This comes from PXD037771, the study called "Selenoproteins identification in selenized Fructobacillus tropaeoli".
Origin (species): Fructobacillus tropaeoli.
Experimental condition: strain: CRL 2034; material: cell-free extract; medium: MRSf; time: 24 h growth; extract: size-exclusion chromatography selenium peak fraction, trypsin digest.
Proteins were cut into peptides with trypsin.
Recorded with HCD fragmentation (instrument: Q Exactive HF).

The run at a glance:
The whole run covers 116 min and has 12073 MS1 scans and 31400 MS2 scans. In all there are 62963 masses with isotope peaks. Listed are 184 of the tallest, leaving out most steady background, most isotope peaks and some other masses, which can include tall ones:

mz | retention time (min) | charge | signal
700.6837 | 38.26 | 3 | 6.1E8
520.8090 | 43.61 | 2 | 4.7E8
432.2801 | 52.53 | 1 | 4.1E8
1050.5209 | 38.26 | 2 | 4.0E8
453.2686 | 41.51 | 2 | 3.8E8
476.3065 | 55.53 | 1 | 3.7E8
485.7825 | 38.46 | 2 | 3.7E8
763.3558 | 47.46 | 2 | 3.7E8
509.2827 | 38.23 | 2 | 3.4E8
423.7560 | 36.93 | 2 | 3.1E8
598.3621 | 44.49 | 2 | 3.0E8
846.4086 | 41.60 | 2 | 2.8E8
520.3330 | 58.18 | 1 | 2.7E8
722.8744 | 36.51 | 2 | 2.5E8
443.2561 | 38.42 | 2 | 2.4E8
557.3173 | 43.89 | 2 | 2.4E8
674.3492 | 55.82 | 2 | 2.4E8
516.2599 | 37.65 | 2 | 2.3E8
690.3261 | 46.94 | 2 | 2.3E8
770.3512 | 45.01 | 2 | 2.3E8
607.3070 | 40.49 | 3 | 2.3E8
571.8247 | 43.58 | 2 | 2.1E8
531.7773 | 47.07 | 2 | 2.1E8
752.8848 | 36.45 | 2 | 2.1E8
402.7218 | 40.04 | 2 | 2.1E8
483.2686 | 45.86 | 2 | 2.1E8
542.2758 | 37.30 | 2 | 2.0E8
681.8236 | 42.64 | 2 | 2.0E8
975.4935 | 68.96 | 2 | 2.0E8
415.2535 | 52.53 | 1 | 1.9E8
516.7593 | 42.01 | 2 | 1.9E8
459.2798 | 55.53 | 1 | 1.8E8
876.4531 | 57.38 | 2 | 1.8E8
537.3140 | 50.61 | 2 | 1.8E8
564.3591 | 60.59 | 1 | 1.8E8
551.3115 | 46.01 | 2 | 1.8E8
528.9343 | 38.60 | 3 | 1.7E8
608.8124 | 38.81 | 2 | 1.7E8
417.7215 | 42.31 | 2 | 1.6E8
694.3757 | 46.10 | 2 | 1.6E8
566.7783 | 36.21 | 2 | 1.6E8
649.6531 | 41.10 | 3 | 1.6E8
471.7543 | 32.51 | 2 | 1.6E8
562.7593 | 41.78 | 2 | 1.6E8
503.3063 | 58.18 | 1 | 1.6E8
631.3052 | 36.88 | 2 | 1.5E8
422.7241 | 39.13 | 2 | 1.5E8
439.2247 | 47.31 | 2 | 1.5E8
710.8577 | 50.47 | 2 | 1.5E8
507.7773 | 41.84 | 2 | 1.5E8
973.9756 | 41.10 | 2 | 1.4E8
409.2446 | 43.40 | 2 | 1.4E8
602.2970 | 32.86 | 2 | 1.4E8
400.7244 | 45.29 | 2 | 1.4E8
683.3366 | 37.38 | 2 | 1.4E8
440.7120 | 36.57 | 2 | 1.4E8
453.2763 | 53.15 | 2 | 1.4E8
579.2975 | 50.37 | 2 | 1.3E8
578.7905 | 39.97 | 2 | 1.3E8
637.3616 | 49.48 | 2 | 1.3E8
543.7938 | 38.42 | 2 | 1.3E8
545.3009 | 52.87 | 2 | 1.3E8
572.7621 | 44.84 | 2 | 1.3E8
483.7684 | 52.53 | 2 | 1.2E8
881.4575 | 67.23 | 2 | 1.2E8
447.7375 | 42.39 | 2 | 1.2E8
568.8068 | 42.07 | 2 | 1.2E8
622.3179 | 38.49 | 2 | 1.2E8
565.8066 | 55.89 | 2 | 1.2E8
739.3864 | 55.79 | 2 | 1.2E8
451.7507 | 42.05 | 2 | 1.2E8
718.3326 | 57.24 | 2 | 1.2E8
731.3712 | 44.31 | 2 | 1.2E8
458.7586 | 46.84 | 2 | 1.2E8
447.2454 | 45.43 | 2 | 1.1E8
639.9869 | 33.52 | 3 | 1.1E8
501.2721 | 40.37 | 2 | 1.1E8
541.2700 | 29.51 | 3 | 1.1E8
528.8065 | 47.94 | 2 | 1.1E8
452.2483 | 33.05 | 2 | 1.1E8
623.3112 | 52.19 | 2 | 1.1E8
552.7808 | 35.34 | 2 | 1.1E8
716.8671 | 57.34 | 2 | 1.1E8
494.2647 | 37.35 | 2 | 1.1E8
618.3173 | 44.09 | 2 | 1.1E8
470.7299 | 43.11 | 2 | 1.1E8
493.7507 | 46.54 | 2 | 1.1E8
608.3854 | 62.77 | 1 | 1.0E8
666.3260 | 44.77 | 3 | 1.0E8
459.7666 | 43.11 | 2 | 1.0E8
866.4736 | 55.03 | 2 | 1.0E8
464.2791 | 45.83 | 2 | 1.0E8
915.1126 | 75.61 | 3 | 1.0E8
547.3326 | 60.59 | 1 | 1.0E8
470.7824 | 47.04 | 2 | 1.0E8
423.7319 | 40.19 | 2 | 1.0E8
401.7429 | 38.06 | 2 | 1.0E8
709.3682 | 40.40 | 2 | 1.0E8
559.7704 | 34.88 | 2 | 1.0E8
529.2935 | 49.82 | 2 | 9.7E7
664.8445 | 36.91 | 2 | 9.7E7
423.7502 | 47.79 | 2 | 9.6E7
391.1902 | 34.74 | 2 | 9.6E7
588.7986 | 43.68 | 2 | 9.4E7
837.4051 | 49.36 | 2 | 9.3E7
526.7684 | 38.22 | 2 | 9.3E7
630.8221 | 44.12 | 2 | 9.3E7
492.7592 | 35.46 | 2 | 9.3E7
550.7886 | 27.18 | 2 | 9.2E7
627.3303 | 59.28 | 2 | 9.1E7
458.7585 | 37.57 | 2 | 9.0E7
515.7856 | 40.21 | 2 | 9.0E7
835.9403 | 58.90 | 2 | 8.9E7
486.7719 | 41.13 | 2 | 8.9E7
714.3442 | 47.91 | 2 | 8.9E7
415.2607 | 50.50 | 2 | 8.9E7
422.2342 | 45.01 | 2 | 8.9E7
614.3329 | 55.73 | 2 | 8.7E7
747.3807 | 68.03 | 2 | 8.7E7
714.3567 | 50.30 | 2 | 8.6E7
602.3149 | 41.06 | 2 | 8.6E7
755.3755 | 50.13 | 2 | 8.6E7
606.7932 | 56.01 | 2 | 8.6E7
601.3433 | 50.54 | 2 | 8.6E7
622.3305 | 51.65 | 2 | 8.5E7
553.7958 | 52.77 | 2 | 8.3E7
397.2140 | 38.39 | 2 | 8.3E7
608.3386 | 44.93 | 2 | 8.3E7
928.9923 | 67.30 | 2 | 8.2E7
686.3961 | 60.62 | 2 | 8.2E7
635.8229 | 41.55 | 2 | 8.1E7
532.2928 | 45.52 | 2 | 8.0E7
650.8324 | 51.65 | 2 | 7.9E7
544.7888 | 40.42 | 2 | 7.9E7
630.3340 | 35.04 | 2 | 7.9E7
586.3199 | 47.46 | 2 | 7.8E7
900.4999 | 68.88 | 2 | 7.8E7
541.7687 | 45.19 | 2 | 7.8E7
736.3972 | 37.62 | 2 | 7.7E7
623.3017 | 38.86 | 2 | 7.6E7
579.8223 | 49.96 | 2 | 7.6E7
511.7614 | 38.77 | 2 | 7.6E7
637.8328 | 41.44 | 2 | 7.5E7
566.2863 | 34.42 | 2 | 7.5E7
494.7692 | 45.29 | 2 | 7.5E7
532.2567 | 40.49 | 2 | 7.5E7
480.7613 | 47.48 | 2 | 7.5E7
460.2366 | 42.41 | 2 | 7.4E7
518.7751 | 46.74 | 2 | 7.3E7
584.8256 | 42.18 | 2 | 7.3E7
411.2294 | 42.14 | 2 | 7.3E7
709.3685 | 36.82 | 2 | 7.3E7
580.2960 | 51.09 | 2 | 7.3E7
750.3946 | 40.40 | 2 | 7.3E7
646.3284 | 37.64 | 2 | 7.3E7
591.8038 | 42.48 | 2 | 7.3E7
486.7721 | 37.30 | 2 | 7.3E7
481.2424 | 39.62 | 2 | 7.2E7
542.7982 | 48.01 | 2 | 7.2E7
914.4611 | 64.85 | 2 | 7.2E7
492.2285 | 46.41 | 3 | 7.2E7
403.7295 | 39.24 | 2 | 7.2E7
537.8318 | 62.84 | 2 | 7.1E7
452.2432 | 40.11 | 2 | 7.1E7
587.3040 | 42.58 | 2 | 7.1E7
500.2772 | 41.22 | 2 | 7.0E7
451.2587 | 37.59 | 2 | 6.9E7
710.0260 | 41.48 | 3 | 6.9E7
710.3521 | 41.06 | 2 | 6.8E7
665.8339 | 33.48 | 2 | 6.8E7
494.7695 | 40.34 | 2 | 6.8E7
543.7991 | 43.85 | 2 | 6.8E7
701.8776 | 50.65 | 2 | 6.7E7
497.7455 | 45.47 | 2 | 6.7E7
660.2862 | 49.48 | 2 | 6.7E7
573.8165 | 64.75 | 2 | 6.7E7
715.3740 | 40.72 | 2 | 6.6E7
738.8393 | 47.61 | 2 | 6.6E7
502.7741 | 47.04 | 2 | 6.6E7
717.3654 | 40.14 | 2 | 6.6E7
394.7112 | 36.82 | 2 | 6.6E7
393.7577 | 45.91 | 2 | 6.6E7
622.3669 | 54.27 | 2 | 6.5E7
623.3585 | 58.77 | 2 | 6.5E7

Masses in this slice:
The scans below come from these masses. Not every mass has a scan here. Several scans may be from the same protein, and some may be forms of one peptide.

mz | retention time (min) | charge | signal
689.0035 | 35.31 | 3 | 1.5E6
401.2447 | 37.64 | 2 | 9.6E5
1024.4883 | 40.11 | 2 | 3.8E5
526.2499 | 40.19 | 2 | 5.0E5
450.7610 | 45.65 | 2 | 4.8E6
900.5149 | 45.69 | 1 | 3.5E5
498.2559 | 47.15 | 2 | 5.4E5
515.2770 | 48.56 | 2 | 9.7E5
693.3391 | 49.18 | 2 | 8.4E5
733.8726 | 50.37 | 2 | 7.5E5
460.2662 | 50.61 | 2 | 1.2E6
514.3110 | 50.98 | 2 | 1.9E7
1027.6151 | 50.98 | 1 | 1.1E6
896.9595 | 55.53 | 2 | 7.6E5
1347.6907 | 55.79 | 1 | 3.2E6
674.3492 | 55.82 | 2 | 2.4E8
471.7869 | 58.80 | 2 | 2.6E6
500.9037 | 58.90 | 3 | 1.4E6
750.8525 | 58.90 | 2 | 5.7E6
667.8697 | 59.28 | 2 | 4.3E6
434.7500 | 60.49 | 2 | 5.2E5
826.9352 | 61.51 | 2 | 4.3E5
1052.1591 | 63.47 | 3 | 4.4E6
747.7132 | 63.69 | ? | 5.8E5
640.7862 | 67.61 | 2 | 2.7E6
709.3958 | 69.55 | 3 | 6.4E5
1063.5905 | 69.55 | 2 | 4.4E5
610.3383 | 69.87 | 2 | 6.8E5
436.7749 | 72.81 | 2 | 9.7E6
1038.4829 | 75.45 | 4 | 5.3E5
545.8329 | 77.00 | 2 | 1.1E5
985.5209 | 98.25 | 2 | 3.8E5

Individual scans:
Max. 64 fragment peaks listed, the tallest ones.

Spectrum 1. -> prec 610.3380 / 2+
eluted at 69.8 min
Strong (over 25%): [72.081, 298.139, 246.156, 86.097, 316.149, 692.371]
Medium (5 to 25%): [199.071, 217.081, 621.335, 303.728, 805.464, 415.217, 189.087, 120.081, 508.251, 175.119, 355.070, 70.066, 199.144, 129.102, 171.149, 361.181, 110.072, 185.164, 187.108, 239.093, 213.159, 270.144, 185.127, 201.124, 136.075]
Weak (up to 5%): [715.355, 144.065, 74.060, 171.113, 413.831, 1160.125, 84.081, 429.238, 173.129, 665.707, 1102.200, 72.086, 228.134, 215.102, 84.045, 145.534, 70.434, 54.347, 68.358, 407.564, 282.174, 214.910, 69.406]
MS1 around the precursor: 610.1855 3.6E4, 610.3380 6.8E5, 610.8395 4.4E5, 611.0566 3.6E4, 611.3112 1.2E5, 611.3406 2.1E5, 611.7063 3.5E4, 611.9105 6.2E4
Likeliest peptide: DTVVLALFDAR (99%)
Assignments: 72.081 (imm V) | 298.139 (b3-H2O) | 246.156 (y2) | 86.097 (imm L/I) | 316.149 (b3) | 692.371 (y6) | 199.071 (b2-H2O) | 217.081 (b2) | 621.335 (y5) | 805.464 (y7) | 415.217 (b4) | 189.087 (a2) | 120.081 (imm F) | 508.251 (y4) | 175.119 (y1) | 199.144 (VV internal) | 171.149 (VV-CO internal) | 361.181 (y3) | 185.164 (VL-CO internal) | 213.159 (VL internal) | 185.127 (LA internal) | 201.124 (TV internal) | 74.060 (imm T) | 173.129 (TV-CO internal)

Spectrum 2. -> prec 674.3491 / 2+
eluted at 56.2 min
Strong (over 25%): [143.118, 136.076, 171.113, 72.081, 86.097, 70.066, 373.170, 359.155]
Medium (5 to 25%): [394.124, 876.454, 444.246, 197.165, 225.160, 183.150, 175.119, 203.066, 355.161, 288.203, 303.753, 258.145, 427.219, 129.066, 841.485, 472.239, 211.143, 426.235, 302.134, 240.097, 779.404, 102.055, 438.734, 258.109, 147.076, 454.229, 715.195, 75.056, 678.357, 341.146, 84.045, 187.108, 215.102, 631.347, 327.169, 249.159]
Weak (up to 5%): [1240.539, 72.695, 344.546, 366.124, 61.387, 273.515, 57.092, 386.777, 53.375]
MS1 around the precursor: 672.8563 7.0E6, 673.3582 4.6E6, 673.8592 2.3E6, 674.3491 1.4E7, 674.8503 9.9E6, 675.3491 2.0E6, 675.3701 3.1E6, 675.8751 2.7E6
Likeliest peptide: GISDVPTFNEIR (99%)
Assignments: 143.118 (a2) | 171.113 (b2) | 72.081 (imm V) | 86.097 (imm L/I) | 70.066 (imm P) | 373.170 (b4) | 876.454 (y7) | 444.246 (a5) | 175.119 (y1) | 203.066 (SD internal) | 355.161 (b4-H2O) | 288.203 (y2) | 258.145 (b3) | 472.239 (b5) | 302.134 (SDV internal) | 779.404 (y6) | 102.055 (imm E) | 438.734 (y7^2) | 454.229 (b5-H2O) | 678.357 (y5) | 84.045 (imm E-H2O) | 187.108 (DV-CO internal) | 215.102 (DV internal)

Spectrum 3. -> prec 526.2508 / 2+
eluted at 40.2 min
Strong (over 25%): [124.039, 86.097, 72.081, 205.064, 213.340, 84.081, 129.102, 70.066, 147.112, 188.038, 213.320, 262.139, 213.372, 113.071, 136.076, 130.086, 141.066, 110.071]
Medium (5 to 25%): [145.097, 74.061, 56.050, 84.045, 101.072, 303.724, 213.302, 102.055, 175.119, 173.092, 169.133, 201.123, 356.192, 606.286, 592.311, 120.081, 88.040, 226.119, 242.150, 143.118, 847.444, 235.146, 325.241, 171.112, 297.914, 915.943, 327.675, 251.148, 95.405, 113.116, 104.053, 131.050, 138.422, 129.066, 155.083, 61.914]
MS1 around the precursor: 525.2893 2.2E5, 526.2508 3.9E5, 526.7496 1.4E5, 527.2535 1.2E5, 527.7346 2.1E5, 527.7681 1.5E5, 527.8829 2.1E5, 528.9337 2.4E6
Likeliest peptide: GM[+15.9949]LQNMVDK (95%)
Assignments: 86.097 (imm L/I) | 72.081 (imm V) | 205.064 (b2) | 84.081 (imm K-NH3) | 129.102 (y1-H2O) | 147.112 (y1) | 262.139 (y2) | 130.086 (y1-NH3) | 141.066 (b2-CH4SO) | 84.045 (imm Q-NH3) | 101.072 (imm Q) | 356.192 (LQN internal) | 606.286 (y5) | 88.040 (imm D) | 847.444 (y7) | 104.053 (imm M)

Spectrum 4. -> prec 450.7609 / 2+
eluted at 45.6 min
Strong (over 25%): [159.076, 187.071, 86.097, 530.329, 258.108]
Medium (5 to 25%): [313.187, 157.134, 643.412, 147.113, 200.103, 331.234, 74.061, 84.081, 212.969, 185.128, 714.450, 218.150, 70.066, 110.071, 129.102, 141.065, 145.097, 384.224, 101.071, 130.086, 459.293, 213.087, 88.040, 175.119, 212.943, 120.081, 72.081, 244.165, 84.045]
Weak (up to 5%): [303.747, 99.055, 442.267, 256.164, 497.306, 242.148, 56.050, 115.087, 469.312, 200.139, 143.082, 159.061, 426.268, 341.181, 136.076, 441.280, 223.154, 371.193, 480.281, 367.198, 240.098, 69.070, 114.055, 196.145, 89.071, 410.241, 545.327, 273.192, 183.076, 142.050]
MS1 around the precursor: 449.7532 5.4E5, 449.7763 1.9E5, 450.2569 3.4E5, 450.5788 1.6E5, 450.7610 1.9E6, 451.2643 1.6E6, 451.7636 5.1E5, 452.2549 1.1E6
Likeliest peptide: DAALAQLAK (99%)
Assignments: 159.076 (a2) | 187.071 (b2) | 86.097 (imm L/I) | 530.329 (y5) | 258.108 (b3) | 313.187 (LAQ internal) | 157.134 (AL-CO internal) | 643.412 (y6) | 147.113 (y1) | 200.103 (AQ internal) | 331.234 (y3) | 84.081 (imm K-NH3) | 185.128 (AL internal) | 714.450 (y7) | 218.150 (y2) | 129.102 (y1-H2O) | 384.224 (ALAQ internal) | 101.071 (imm Q) | 130.086 (y1-NH3) | 459.293 (y4) | 88.040 (a1) | 84.045 (imm Q-NH3) | 442.267 (y4-NH3) | 256.164 (AAL internal) | 242.148 (QL internal) | 115.087 (AA-CO internal) | 200.139 (y2-H2O) | 143.082 (AA internal) | 426.268 (LAQL internal) | 441.280 (y4-H2O) | 371.193 (b4) | 240.098 (b3-H2O)

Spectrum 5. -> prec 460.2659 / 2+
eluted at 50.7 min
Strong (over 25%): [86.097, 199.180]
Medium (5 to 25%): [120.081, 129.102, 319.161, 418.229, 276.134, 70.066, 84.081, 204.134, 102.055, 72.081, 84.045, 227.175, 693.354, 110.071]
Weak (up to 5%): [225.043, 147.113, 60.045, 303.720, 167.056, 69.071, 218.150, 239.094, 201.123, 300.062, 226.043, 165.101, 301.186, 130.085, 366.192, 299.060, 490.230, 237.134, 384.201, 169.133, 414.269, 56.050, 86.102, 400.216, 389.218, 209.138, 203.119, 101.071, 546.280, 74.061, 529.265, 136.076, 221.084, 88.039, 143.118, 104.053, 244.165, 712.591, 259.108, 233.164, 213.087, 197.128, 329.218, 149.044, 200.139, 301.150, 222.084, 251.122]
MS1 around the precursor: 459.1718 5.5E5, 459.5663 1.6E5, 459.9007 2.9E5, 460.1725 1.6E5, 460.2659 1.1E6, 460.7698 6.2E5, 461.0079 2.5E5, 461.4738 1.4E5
Likeliest peptide: not identified

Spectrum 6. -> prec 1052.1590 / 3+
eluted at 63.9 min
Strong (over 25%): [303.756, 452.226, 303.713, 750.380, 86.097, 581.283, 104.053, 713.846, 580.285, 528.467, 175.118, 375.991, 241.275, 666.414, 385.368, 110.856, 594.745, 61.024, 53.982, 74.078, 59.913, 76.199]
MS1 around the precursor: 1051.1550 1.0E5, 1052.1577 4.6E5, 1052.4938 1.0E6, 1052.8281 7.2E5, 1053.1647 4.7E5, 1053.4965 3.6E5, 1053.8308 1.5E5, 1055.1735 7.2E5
Likeliest peptide: TAEHAASSTAMSSATDSADDLIGTLGLQYNR (60%)
Assignments: 452.226 (y3) | 750.380 (y6) | 86.097 (imm L/I) | 104.053 (imm M) | 580.285 (y4) | 175.118 (y1)

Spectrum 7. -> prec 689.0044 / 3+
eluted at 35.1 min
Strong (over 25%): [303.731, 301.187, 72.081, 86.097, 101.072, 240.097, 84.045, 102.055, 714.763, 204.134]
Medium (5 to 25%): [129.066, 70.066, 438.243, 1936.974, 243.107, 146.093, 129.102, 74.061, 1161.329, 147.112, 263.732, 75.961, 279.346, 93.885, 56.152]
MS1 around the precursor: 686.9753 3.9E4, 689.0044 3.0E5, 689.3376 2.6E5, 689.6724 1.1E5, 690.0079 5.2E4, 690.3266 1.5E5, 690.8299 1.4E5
Likeliest peptide: QQSGTLAAEDSTVQNPHPGK (90%)
Assignments: 301.187 (y3) | 72.081 (imm V) | 86.097 (imm L/I) | 101.072 (a1) | 240.097 (b2-NH3) | 84.045 (imm E-H2O) | 102.055 (imm E) | 204.134 (y2) | 70.066 (imm P) | 438.243 (y4) | 1936.974 (y19) | 243.107 (QN internal) | 129.102 (y1-H2O) | 74.061 (y1^2) | 147.112 (y1)

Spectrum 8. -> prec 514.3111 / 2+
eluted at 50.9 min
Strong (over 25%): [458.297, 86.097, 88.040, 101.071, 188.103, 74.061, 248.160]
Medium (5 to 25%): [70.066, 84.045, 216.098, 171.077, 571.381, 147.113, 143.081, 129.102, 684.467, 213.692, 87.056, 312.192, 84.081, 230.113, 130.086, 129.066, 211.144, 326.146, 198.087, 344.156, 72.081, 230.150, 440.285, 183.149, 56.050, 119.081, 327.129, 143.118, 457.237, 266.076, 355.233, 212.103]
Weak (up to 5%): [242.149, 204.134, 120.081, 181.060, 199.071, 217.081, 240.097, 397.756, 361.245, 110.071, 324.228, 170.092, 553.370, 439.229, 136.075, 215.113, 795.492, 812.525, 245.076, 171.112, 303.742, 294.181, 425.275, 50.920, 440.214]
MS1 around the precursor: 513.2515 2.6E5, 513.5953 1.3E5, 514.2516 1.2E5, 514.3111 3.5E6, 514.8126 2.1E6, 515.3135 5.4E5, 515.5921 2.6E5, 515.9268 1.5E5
Likeliest peptide: NTQLLPLTK (99%)
Assignments: 458.297 (y4) | 86.097 (imm L/I) | 101.071 (imm Q) | 188.103 (a2) | 74.061 (imm T) | 248.160 (y2) | 70.066 (imm P) | 84.045 (imm Q-NH3) | 216.098 (b2) | 571.381 (y5) | 147.113 (y1) | 129.102 (y1-H2O) | 684.467 (y6) | 87.056 (a1) | 312.192 (PLT internal) | 84.081 (imm K-NH3) | 230.113 (TQ internal) | 130.086 (y1-NH3) | 211.144 (LP internal) | 326.146 (b3-H2O) | 198.087 (b2-H2O) | 344.156 (b3) | 230.150 (y2-H2O) | 440.285 (y4-H2O) | 183.149 (LP-CO internal) | 327.129 (b3-NH3) | 457.237 (b4) | 355.233 (QLL internal) | 212.103 (TQ-H2O internal) | 242.149 (QL internal) | 199.071 (b2-NH3) | 397.756 (y7-H2O^2) | 361.245 (y3) | 324.228 (LLP internal) | 553.370 (y5-H2O) | 439.229 (b4-H2O) | 795.492 (y7-NH3) | 812.525 (y7) | 294.181 (PLT-H2O internal) | 425.275 (LPLT internal) | 440.214 (b4-NH3)

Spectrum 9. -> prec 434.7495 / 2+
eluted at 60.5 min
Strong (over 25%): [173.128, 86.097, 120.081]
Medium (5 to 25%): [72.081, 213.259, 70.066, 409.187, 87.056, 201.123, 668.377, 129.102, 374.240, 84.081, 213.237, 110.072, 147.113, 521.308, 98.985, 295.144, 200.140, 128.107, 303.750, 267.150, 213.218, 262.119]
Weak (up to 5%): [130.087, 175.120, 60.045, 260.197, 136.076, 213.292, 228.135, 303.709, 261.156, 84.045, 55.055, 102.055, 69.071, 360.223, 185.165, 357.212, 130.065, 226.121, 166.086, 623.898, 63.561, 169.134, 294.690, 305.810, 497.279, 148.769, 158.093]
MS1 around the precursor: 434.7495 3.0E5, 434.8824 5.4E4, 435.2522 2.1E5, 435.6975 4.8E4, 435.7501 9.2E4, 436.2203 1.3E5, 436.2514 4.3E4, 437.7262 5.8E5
Likeliest peptide: TFVFINK (40%) / TVFFINK (35%)
These differ by one swap of neighbours.
Assignments for the first candidate: 86.097 (imm L/I) | 120.081 (imm F) | 72.081 (imm V) | 87.056 (imm N) | 129.102 (y1-H2O) | 374.240 (y3) | 84.081 (imm K-NH3) | 147.113 (y1) | 521.308 (y4) | 130.087 (y1-NH3) | 261.156 (y2) | 357.212 (y3-NH3)

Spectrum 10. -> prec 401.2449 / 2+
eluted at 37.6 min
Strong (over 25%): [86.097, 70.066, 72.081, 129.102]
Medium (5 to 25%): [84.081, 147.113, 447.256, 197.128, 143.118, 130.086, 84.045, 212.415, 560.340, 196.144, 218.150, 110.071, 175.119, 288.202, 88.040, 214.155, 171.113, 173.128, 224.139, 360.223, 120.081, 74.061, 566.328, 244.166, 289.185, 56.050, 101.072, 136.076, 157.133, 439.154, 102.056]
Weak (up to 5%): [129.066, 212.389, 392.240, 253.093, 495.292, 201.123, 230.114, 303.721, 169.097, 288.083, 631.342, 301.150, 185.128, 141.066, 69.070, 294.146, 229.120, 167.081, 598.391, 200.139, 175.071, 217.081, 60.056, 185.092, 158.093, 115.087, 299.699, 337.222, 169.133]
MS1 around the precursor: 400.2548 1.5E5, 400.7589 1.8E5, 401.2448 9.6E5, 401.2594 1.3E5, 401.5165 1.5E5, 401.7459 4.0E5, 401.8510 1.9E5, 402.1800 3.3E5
Likeliest peptide: QLLSAAAK (99%)
Assignments: 86.097 (imm L/I) | 129.102 (y1-H2O) | 84.081 (imm K-NH3) | 147.113 (y1) | 447.256 (y5) | 130.086 (y1-NH3) | 84.045 (imm Q-NH3) | 560.340 (y6) | 218.150 (y2) | 214.155 (a2) | 224.139 (b2-H2O) | 360.223 (y4) | 566.328 (b6-H2O) | 289.185 (y3) | 101.072 (a1) | 392.240 (precursor-H2O^2) | 495.292 (b5-H2O) | 201.123 (y2-NH3) | 230.114 (SAA internal) | 301.150 (SAAA internal) | 200.139 (y2-H2O)

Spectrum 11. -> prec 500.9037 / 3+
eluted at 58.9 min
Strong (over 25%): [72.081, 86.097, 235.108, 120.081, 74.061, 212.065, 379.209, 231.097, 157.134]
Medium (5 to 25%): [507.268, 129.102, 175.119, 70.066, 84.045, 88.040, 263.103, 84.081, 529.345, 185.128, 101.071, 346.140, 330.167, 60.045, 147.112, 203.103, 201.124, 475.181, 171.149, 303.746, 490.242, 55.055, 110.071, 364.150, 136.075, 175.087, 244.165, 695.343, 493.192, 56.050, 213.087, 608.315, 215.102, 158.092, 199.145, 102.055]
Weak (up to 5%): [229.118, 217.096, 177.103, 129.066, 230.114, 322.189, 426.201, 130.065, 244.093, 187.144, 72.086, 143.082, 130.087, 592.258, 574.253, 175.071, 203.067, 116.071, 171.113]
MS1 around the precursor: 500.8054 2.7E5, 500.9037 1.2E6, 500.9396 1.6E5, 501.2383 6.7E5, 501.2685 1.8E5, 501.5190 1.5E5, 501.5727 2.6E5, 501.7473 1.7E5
Likeliest peptide: DFTEVVDSTQGFR (99%)
Assignments: 72.081 (imm V) | 235.108 (a2) | 120.081 (imm F) | 74.061 (imm T) | 379.209 (y3) | 231.097 (TE internal) | 507.268 (y4) | 175.119 (y1) | 84.045 (imm E-H2O) | 88.040 (a1) | 263.103 (b2) | 101.071 (imm Q) | 346.140 (b3-H2O) | 330.167 (TEV internal) | 60.045 (imm S) | 203.103 (TE-CO internal) | 201.124 (EV-CO internal) | 475.181 (b4-H2O) | 171.149 (VV-CO internal) | 490.242 (y4-NH3) | 364.150 (b3) | 695.343 (y6) | 493.192 (b4) | 213.087 (TE-H2O internal) | 608.315 (y5) | 215.102 (VD internal) | 158.092 (y1-NH3) | 199.145 (VV internal) | 102.055 (imm E) | 229.118 (EV internal) | 230.114 (TQ internal) | 322.189 (y2) | 592.258 (b5) | 574.253 (b5-H2O) | 175.071 (DS-CO internal) | 203.067 (DS internal)

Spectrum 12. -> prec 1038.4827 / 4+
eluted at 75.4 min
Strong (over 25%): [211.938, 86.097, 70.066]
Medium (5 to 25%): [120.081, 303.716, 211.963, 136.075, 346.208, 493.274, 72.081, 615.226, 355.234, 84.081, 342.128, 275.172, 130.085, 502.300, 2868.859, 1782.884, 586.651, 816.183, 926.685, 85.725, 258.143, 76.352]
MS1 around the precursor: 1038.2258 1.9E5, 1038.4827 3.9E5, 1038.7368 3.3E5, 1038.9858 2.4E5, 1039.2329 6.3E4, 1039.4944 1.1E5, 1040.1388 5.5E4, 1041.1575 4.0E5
Likeliest peptide: AIIGFIDGTEAPAPEDSADYALIGDEDAAFENGSYAFAQK picked at isotope +1 (45%) / AIIGFIDGTEAPAPEDSADYALIGDEDAAFEN[+0.9840]GSYAFAQK (10%)
The 1 Da shift has two readings: isotope or deamidation.
Assignments for the first candidate: 86.097 (imm L/I) | 70.066 (imm P) | 120.081 (imm F) | 136.075 (imm Y) | 346.208 (y3) | 493.274 (y4) | 615.226 (PEDSAD internal) | 355.234 (b4) | 84.081 (imm K-NH3) | 342.128 (PED internal) | 275.172 (y2) | 130.085 (y1-NH3) | 502.300 (b5) | 258.143 (y2-NH3)

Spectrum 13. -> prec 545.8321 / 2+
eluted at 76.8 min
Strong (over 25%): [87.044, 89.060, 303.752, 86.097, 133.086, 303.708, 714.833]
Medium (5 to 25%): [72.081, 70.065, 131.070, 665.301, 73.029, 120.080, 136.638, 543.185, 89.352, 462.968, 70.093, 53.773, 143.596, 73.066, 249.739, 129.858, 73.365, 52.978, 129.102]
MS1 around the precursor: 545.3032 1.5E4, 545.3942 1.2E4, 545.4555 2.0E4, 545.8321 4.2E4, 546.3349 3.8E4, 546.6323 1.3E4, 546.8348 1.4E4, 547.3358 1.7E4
Likeliest peptide: no peptide assigned

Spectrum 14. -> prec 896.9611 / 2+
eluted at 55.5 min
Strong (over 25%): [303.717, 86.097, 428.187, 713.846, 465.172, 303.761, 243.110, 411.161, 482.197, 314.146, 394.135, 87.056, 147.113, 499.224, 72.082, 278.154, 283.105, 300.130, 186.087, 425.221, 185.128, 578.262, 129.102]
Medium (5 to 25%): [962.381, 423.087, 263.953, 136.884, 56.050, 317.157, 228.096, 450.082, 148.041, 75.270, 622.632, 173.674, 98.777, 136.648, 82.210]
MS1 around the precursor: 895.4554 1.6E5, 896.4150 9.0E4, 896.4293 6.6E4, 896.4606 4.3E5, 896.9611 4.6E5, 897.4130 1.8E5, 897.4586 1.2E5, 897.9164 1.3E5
Likeliest peptide: ANNQAIVVEAQTQFMK picked at isotope +1 (90%)
Assignments: 86.097 (imm L/I) | 428.187 (b4) | 411.161 (b4-NH3) | 482.197 (b5-NH3) | 314.146 (NQA internal) | 87.056 (imm N) | 147.113 (y1) | 499.224 (b5) | 72.082 (imm V) | 278.154 (y2) | 283.105 (b3-NH3) | 300.130 (b3) | 186.087 (b2) | 425.221 (y3) | 129.102 (y1-H2O)

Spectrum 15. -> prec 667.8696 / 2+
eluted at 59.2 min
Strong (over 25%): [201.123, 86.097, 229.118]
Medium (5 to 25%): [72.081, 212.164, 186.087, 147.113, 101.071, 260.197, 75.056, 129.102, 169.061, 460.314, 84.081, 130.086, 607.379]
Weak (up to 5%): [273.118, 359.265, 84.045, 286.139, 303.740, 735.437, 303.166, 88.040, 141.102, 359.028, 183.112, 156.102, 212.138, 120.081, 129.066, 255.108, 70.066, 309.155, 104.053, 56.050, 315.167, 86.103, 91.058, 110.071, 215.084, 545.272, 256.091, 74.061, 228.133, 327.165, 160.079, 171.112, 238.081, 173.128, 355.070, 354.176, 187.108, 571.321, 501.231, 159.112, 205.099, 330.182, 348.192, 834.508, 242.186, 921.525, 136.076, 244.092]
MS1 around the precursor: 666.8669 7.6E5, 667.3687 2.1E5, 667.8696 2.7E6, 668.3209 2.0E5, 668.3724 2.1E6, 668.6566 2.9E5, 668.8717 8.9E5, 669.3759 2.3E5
Likeliest peptide: DIGQSVQFTVLK (99%)
Assignments: 201.123 (a2) | 86.097 (imm L/I) | 229.118 (b2) | 72.081 (imm V) | 186.087 (GQ internal) | 147.113 (y1) | 101.071 (imm Q) | 260.197 (y2) | 129.102 (y1-H2O) | 460.314 (y4) | 84.081 (imm K-NH3) | 130.086 (y1-NH3) | 607.379 (y5) | 273.118 (GQS internal) | 359.265 (y3) | 84.045 (imm Q-NH3) | 286.139 (b3) | 735.437 (y6) | 88.040 (a1) | 120.081 (imm F) | 255.108 (GQS-H2O internal) | 315.167 (QSV internal) | 74.061 (imm T) | 228.133 (VQ internal) | 171.112 (IG internal) | 187.108 (SV internal) | 501.231 (b5) | 159.112 (SV-CO internal) | 330.182 (FTV-H2O internal) | 348.192 (FTV internal) | 834.508 (y7) | 242.186 (y2-H2O)

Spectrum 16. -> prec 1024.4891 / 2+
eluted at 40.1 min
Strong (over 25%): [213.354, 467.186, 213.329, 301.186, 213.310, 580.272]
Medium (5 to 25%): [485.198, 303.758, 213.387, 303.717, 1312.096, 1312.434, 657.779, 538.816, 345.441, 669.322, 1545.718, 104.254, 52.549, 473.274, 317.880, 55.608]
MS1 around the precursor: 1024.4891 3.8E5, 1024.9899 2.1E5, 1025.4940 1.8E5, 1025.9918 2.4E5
Likeliest peptide: [-17.0265]-QQSGTLAAEDSTVQNPHPGK (60%)
Assignments: 467.186 (b5-H2O) | 301.186 (y3) | 580.272 (b6-H2O) | 485.198 (b5) | 669.322 (b7)

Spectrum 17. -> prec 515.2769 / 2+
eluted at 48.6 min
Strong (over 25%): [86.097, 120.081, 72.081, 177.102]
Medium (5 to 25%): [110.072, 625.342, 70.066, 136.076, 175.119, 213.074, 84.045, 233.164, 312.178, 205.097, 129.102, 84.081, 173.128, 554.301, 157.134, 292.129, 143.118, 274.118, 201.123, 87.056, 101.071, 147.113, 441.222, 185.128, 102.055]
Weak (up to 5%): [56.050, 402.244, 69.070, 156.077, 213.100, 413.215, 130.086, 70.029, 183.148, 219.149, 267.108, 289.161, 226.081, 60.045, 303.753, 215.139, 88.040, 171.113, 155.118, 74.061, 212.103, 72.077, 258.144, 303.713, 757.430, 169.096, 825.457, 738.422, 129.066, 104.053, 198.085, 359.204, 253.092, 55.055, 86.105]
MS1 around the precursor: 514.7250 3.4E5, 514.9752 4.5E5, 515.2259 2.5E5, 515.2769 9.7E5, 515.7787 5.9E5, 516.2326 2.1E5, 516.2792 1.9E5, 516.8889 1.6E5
Likeliest peptide: GFSIALEHR (99%)
Assignments: 86.097 (imm L/I) | 120.081 (imm F) | 177.102 (a2) | 110.072 (imm H) | 625.342 (y5) | 175.119 (y1) | 84.045 (imm E-H2O) | 312.178 (y2) | 205.097 (b2) | 173.128 (SI-CO internal) | 554.301 (y4) | 157.134 (IA-CO internal) | 292.129 (b3) | 274.118 (b3-H2O) | 201.123 (SI internal) | 441.222 (y3) | 185.128 (IA internal) | 102.055 (imm E) | 267.108 (EH internal) | 60.045 (imm S) | 825.457 (y7) | 738.422 (y6)

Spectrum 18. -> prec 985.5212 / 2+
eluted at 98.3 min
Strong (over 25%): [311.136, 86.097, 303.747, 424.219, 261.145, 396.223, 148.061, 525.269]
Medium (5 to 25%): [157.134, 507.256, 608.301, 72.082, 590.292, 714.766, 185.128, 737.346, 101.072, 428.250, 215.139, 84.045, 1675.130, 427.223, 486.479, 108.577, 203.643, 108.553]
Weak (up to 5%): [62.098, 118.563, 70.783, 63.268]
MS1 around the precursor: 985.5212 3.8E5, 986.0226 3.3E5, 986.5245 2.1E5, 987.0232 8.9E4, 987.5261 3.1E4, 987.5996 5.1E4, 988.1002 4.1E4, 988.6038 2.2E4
Likeliest peptide: [-17.0265]-QAQITTEITEITGGLVALE (90%)
Assignments: 311.136 (b3) | 86.097 (imm L/I) | 424.219 (b4) | 261.145 (y2) | 396.223 (a4) | 148.061 (y1) | 525.269 (b5) | 157.134 (AL-CO internal) | 507.256 (b5-H2O) | 608.301 (b6-H2O) | 72.082 (imm V) | 185.128 (AL internal) | 737.346 (b7-H2O) | 101.072 (imm Q) | 215.139 (IT internal) | 84.045 (a1)

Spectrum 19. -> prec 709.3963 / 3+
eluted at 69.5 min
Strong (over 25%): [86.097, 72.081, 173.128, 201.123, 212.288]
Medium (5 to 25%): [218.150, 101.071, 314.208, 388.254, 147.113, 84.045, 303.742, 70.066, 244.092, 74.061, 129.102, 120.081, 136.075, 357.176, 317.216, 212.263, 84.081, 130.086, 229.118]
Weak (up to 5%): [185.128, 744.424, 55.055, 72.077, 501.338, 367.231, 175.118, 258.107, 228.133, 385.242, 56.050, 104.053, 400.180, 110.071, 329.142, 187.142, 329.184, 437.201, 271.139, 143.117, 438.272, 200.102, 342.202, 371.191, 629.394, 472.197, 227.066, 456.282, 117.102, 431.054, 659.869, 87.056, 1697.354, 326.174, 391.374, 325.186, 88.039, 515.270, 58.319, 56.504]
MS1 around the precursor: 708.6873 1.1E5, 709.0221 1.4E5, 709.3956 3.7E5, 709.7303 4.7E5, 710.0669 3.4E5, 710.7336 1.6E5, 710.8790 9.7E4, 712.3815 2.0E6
Likeliest peptide: SLLAAQELTVQDIDQIAVAK (99%)
Assignments: 86.097 (imm L/I) | 72.081 (imm V) | 173.128 (a2) | 201.123 (b2) | 218.150 (y2) | 101.071 (imm Q) | 314.208 (b3) | 388.254 (y4) | 147.113 (y1) | 84.045 (imm E-H2O) | 244.092 (QD internal) | 74.061 (y1^2) | 129.102 (y1-H2O) | 357.176 (QDI internal) | 317.216 (y3) | 84.081 (imm K-NH3) | 130.086 (y1-NH3) | 229.118 (DI internal) | 185.128 (LA internal) | 744.424 (y7) | 501.338 (y5) | 367.231 (b4-H2O) | 258.107 (QE internal) | 228.133 (VQ internal) | 385.242 (b4) | 400.180 (AAQE internal) | 329.184 (TVQ internal) | 271.139 (AAQ internal) | 438.272 (b5-H2O) | 200.102 (AQ internal) | 371.191 (QEL internal) | 629.394 (y6) | 456.282 (b5) | 88.039 (imm D)

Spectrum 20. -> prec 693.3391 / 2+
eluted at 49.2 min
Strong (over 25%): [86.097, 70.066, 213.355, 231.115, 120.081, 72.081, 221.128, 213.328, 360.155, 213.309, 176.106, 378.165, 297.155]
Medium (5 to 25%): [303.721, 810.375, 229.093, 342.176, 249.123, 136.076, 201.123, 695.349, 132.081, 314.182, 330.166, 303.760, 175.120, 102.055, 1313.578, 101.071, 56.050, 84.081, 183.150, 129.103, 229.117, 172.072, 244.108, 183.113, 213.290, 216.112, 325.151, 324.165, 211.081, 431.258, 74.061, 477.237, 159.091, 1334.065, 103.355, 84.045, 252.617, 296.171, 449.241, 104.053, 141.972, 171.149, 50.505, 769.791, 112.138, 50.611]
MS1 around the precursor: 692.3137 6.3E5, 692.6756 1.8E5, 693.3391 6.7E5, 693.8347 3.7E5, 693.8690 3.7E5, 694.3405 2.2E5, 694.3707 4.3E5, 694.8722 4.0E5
Against scan 11, this peptide measures about 115.03 Da lighter. The peaks in common include scan 11's y1 and y6. Shifted by that mass: that scan's b3 to 249.123 (b2 here), b4 to 378.165 (b3 here), b5 to 477.237 (b4 here).
Likeliest peptide: FTEVVDSTQGFR (99%)
Assignments: 231.115 (b2-H2O) | 120.081 (imm F) | 72.081 (imm V) | 221.128 (a2) | 360.155 (b3-H2O) | 378.165 (b3) | 810.375 (y7) | 249.123 (b2) | 695.349 (y6) | 330.166 (TEV internal) | 175.120 (y1) | 102.055 (imm E) | 101.071 (imm Q) | 74.061 (imm T) | 477.237 (b4) | 84.045 (imm E-H2O) | 449.241 (a4)

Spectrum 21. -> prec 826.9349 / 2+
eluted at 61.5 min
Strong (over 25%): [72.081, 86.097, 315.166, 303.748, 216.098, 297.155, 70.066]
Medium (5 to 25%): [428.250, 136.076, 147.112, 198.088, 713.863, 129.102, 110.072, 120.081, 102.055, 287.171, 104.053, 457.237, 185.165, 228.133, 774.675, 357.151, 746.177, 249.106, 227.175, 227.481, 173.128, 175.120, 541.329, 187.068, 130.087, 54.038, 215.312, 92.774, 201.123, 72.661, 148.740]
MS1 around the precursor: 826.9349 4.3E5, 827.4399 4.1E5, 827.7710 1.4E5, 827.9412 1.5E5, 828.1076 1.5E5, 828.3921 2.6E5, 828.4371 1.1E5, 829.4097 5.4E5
Likeliest peptide: NTVILAIGGNGADFYK (80%)
Assignments: 72.081 (imm V) | 86.097 (imm L/I) | 315.166 (b3) | 216.098 (b2) | 297.155 (b3-H2O) | 428.250 (b4) | 136.076 (imm Y) | 147.112 (y1) | 198.088 (b2-H2O) | 129.102 (y1-H2O) | 120.081 (imm F) | 287.171 (a3) | 457.237 (y3) | 228.133 (IGG internal) | 227.175 (IL internal) | 173.128 (TV-CO internal) | 541.329 (b5) | 130.087 (y1-NH3) | 201.123 (TV internal)

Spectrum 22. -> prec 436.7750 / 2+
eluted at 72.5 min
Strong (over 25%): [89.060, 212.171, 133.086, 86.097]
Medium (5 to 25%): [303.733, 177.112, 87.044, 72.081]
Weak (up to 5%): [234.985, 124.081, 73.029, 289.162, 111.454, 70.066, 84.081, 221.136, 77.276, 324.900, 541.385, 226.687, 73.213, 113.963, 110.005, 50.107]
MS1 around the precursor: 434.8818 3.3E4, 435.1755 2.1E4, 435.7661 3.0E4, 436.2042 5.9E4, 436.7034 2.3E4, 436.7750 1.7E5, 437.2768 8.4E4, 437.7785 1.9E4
Likeliest peptide: unassigned

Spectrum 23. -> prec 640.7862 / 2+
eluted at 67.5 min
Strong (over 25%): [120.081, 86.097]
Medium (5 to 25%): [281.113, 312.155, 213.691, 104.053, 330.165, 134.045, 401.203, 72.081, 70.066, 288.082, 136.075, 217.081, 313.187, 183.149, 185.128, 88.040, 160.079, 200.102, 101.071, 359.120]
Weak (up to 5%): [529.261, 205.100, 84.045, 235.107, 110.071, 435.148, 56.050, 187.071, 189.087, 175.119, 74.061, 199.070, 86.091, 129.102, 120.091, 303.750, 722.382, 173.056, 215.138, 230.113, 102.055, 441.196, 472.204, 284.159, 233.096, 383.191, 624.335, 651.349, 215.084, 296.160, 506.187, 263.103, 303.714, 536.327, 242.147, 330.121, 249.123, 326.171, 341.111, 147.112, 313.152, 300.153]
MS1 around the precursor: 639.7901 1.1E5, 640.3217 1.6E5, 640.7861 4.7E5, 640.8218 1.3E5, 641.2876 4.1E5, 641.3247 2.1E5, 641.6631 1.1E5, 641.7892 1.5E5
Likeliest peptide: DTLAQIADGDFD (99%)
Assignments: 120.081 (imm F) | 86.097 (imm L/I) | 281.113 (y2) | 312.155 (b3-H2O) | 330.165 (b3) | 134.045 (y1) | 401.203 (b4) | 288.082 (DGD internal) | 217.081 (b2) | 313.187 (LAQ internal) | 185.128 (LA internal) | 88.040 (a1) | 200.102 (AQ internal) | 101.071 (imm Q) | 359.120 (ADGD internal) | 529.261 (b5) | 84.045 (imm Q-NH3) | 435.148 (y4-H2O) | 187.071 (AD internal) | 189.087 (a2) | 74.061 (imm T) | 199.070 (b2-H2O) | 173.056 (DG internal) | 215.138 (TL internal) | 383.191 (b4-H2O) | 624.335 (b6-H2O) | 263.103 (y2-H2O) | 300.153 (IAD internal)

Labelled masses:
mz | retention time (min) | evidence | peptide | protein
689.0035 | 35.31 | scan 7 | QQSGTLAAEDSTVQNPHPGK | Glycoprotein endopeptidase (A0A3F3GZG9)
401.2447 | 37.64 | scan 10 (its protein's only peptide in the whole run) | QLLSAAAK | LysR family (LysR) (A0ABM9MLM0) (rests on one peptide)
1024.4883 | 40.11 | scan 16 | [-17.0265]-QQSGTLAAEDSTVQNPHPGK (uncertain) | Glycoprotein endopeptidase (A0A3F3GZG9), if the peptide is right
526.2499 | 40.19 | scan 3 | GM[+15.9949]LQNMVDK | Iron dependent peroxidase (A0A3F3H2A7)
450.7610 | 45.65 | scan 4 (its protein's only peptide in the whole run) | DAALAQLAK | Putative truncated cell surface protein (A0A3F3GW13) (rests on one peptide)
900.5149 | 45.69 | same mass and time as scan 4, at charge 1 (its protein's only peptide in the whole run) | DAALAQLAK | Putative truncated cell surface protein (A0A3F3GW13) (rests on one peptide)
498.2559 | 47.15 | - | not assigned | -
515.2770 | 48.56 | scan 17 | GFSIALEHR | atpG
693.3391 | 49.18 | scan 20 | FTEVVDSTQGFR | Iron dependent peroxidase (A0A3F3H2A7)
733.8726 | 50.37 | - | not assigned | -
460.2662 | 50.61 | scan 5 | not assigned | -
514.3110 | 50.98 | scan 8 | NTQLLPLTK | atpG
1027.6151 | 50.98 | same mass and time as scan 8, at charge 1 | NTQLLPLTK | atpG
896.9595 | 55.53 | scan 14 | ANNQAIVVEAQTQFMK picked at isotope +1 | Iron dependent peroxidase (A0A3F3H2A7)
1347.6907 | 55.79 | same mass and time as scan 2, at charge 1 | GISDVPTFNEIR | atpG
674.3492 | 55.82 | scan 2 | GISDVPTFNEIR | atpG
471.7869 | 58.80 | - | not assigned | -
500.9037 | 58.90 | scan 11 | DFTEVVDSTQGFR | Iron dependent peroxidase (A0A3F3H2A7)
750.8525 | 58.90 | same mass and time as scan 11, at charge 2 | DFTEVVDSTQGFR | Iron dependent peroxidase (A0A3F3H2A7)
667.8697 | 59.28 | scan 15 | DIGQSVQFTVLK | Iron dependent peroxidase (A0A3F3H2A7)
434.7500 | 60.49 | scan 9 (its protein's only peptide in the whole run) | TFVFINK (only a guess) | Uncharacterized protein (A0A3F3H3I6), if the peptide is right (rests on one peptide)
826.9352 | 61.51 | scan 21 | NTVILAIGGNGADFYK (uncertain) | atpG, if the peptide is right
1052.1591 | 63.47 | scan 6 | TAEHAASSTAMSSATDSADDLIGTLGLQYNR (uncertain) | atpG, if the peptide is right
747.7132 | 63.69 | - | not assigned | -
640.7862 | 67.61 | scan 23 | DTLAQIADGDFD | Iron dependent peroxidase (A0A3F3H2A7)
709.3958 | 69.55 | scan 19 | SLLAAQELTVQDIDQIAVAK | Glycoprotein endopeptidase (A0A3F3GZG9)
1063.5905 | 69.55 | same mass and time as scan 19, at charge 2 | SLLAAQELTVQDIDQIAVAK | Glycoprotein endopeptidase (A0A3F3GZG9)
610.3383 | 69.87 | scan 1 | DTVVLALFDAR | Glycoprotein endopeptidase (A0A3F3GZG9)
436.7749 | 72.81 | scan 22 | not assigned | -
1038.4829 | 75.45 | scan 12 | AIIGFIDGTEAPAPEDSADYALIGDEDAAFENGSYAFAQK picked at isotope +1 (only a guess) | Iron dependent peroxidase (A0A3F3H2A7), if the peptide is right
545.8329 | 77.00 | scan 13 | not assigned | -
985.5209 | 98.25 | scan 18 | [-17.0265]-QAQITTEITEITGGLVALE | atpG

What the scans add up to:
- Scans 1, 7 and 19: 3 peptides of Glycoprotein endopeptidase (FTRO_0040650, A0A3F3GZG9). These scans cover residues 45-64, 107-126 and 130-140 of its 261 residues. Scan 16 may belong here too.
- Scans 2, 8, 17 and 18: 4 peptides of ATP synthase gamma chain (atpG, A0A3F3HCD2). These scans cover residues 135-155, 190-198 and 285-303 of its 303 residues. Scans 6 and 21 may belong here too.
- Scans 3, 11, 14, 15, 20 and 23: 6 peptides of Iron dependent peroxidase (FTRO_0030320, A0A3F3H2A7). These scans cover residues 14-25, 116-131, 135-147, 278-286 and 308-319 of its 319 residues. Scan 12 may belong here too.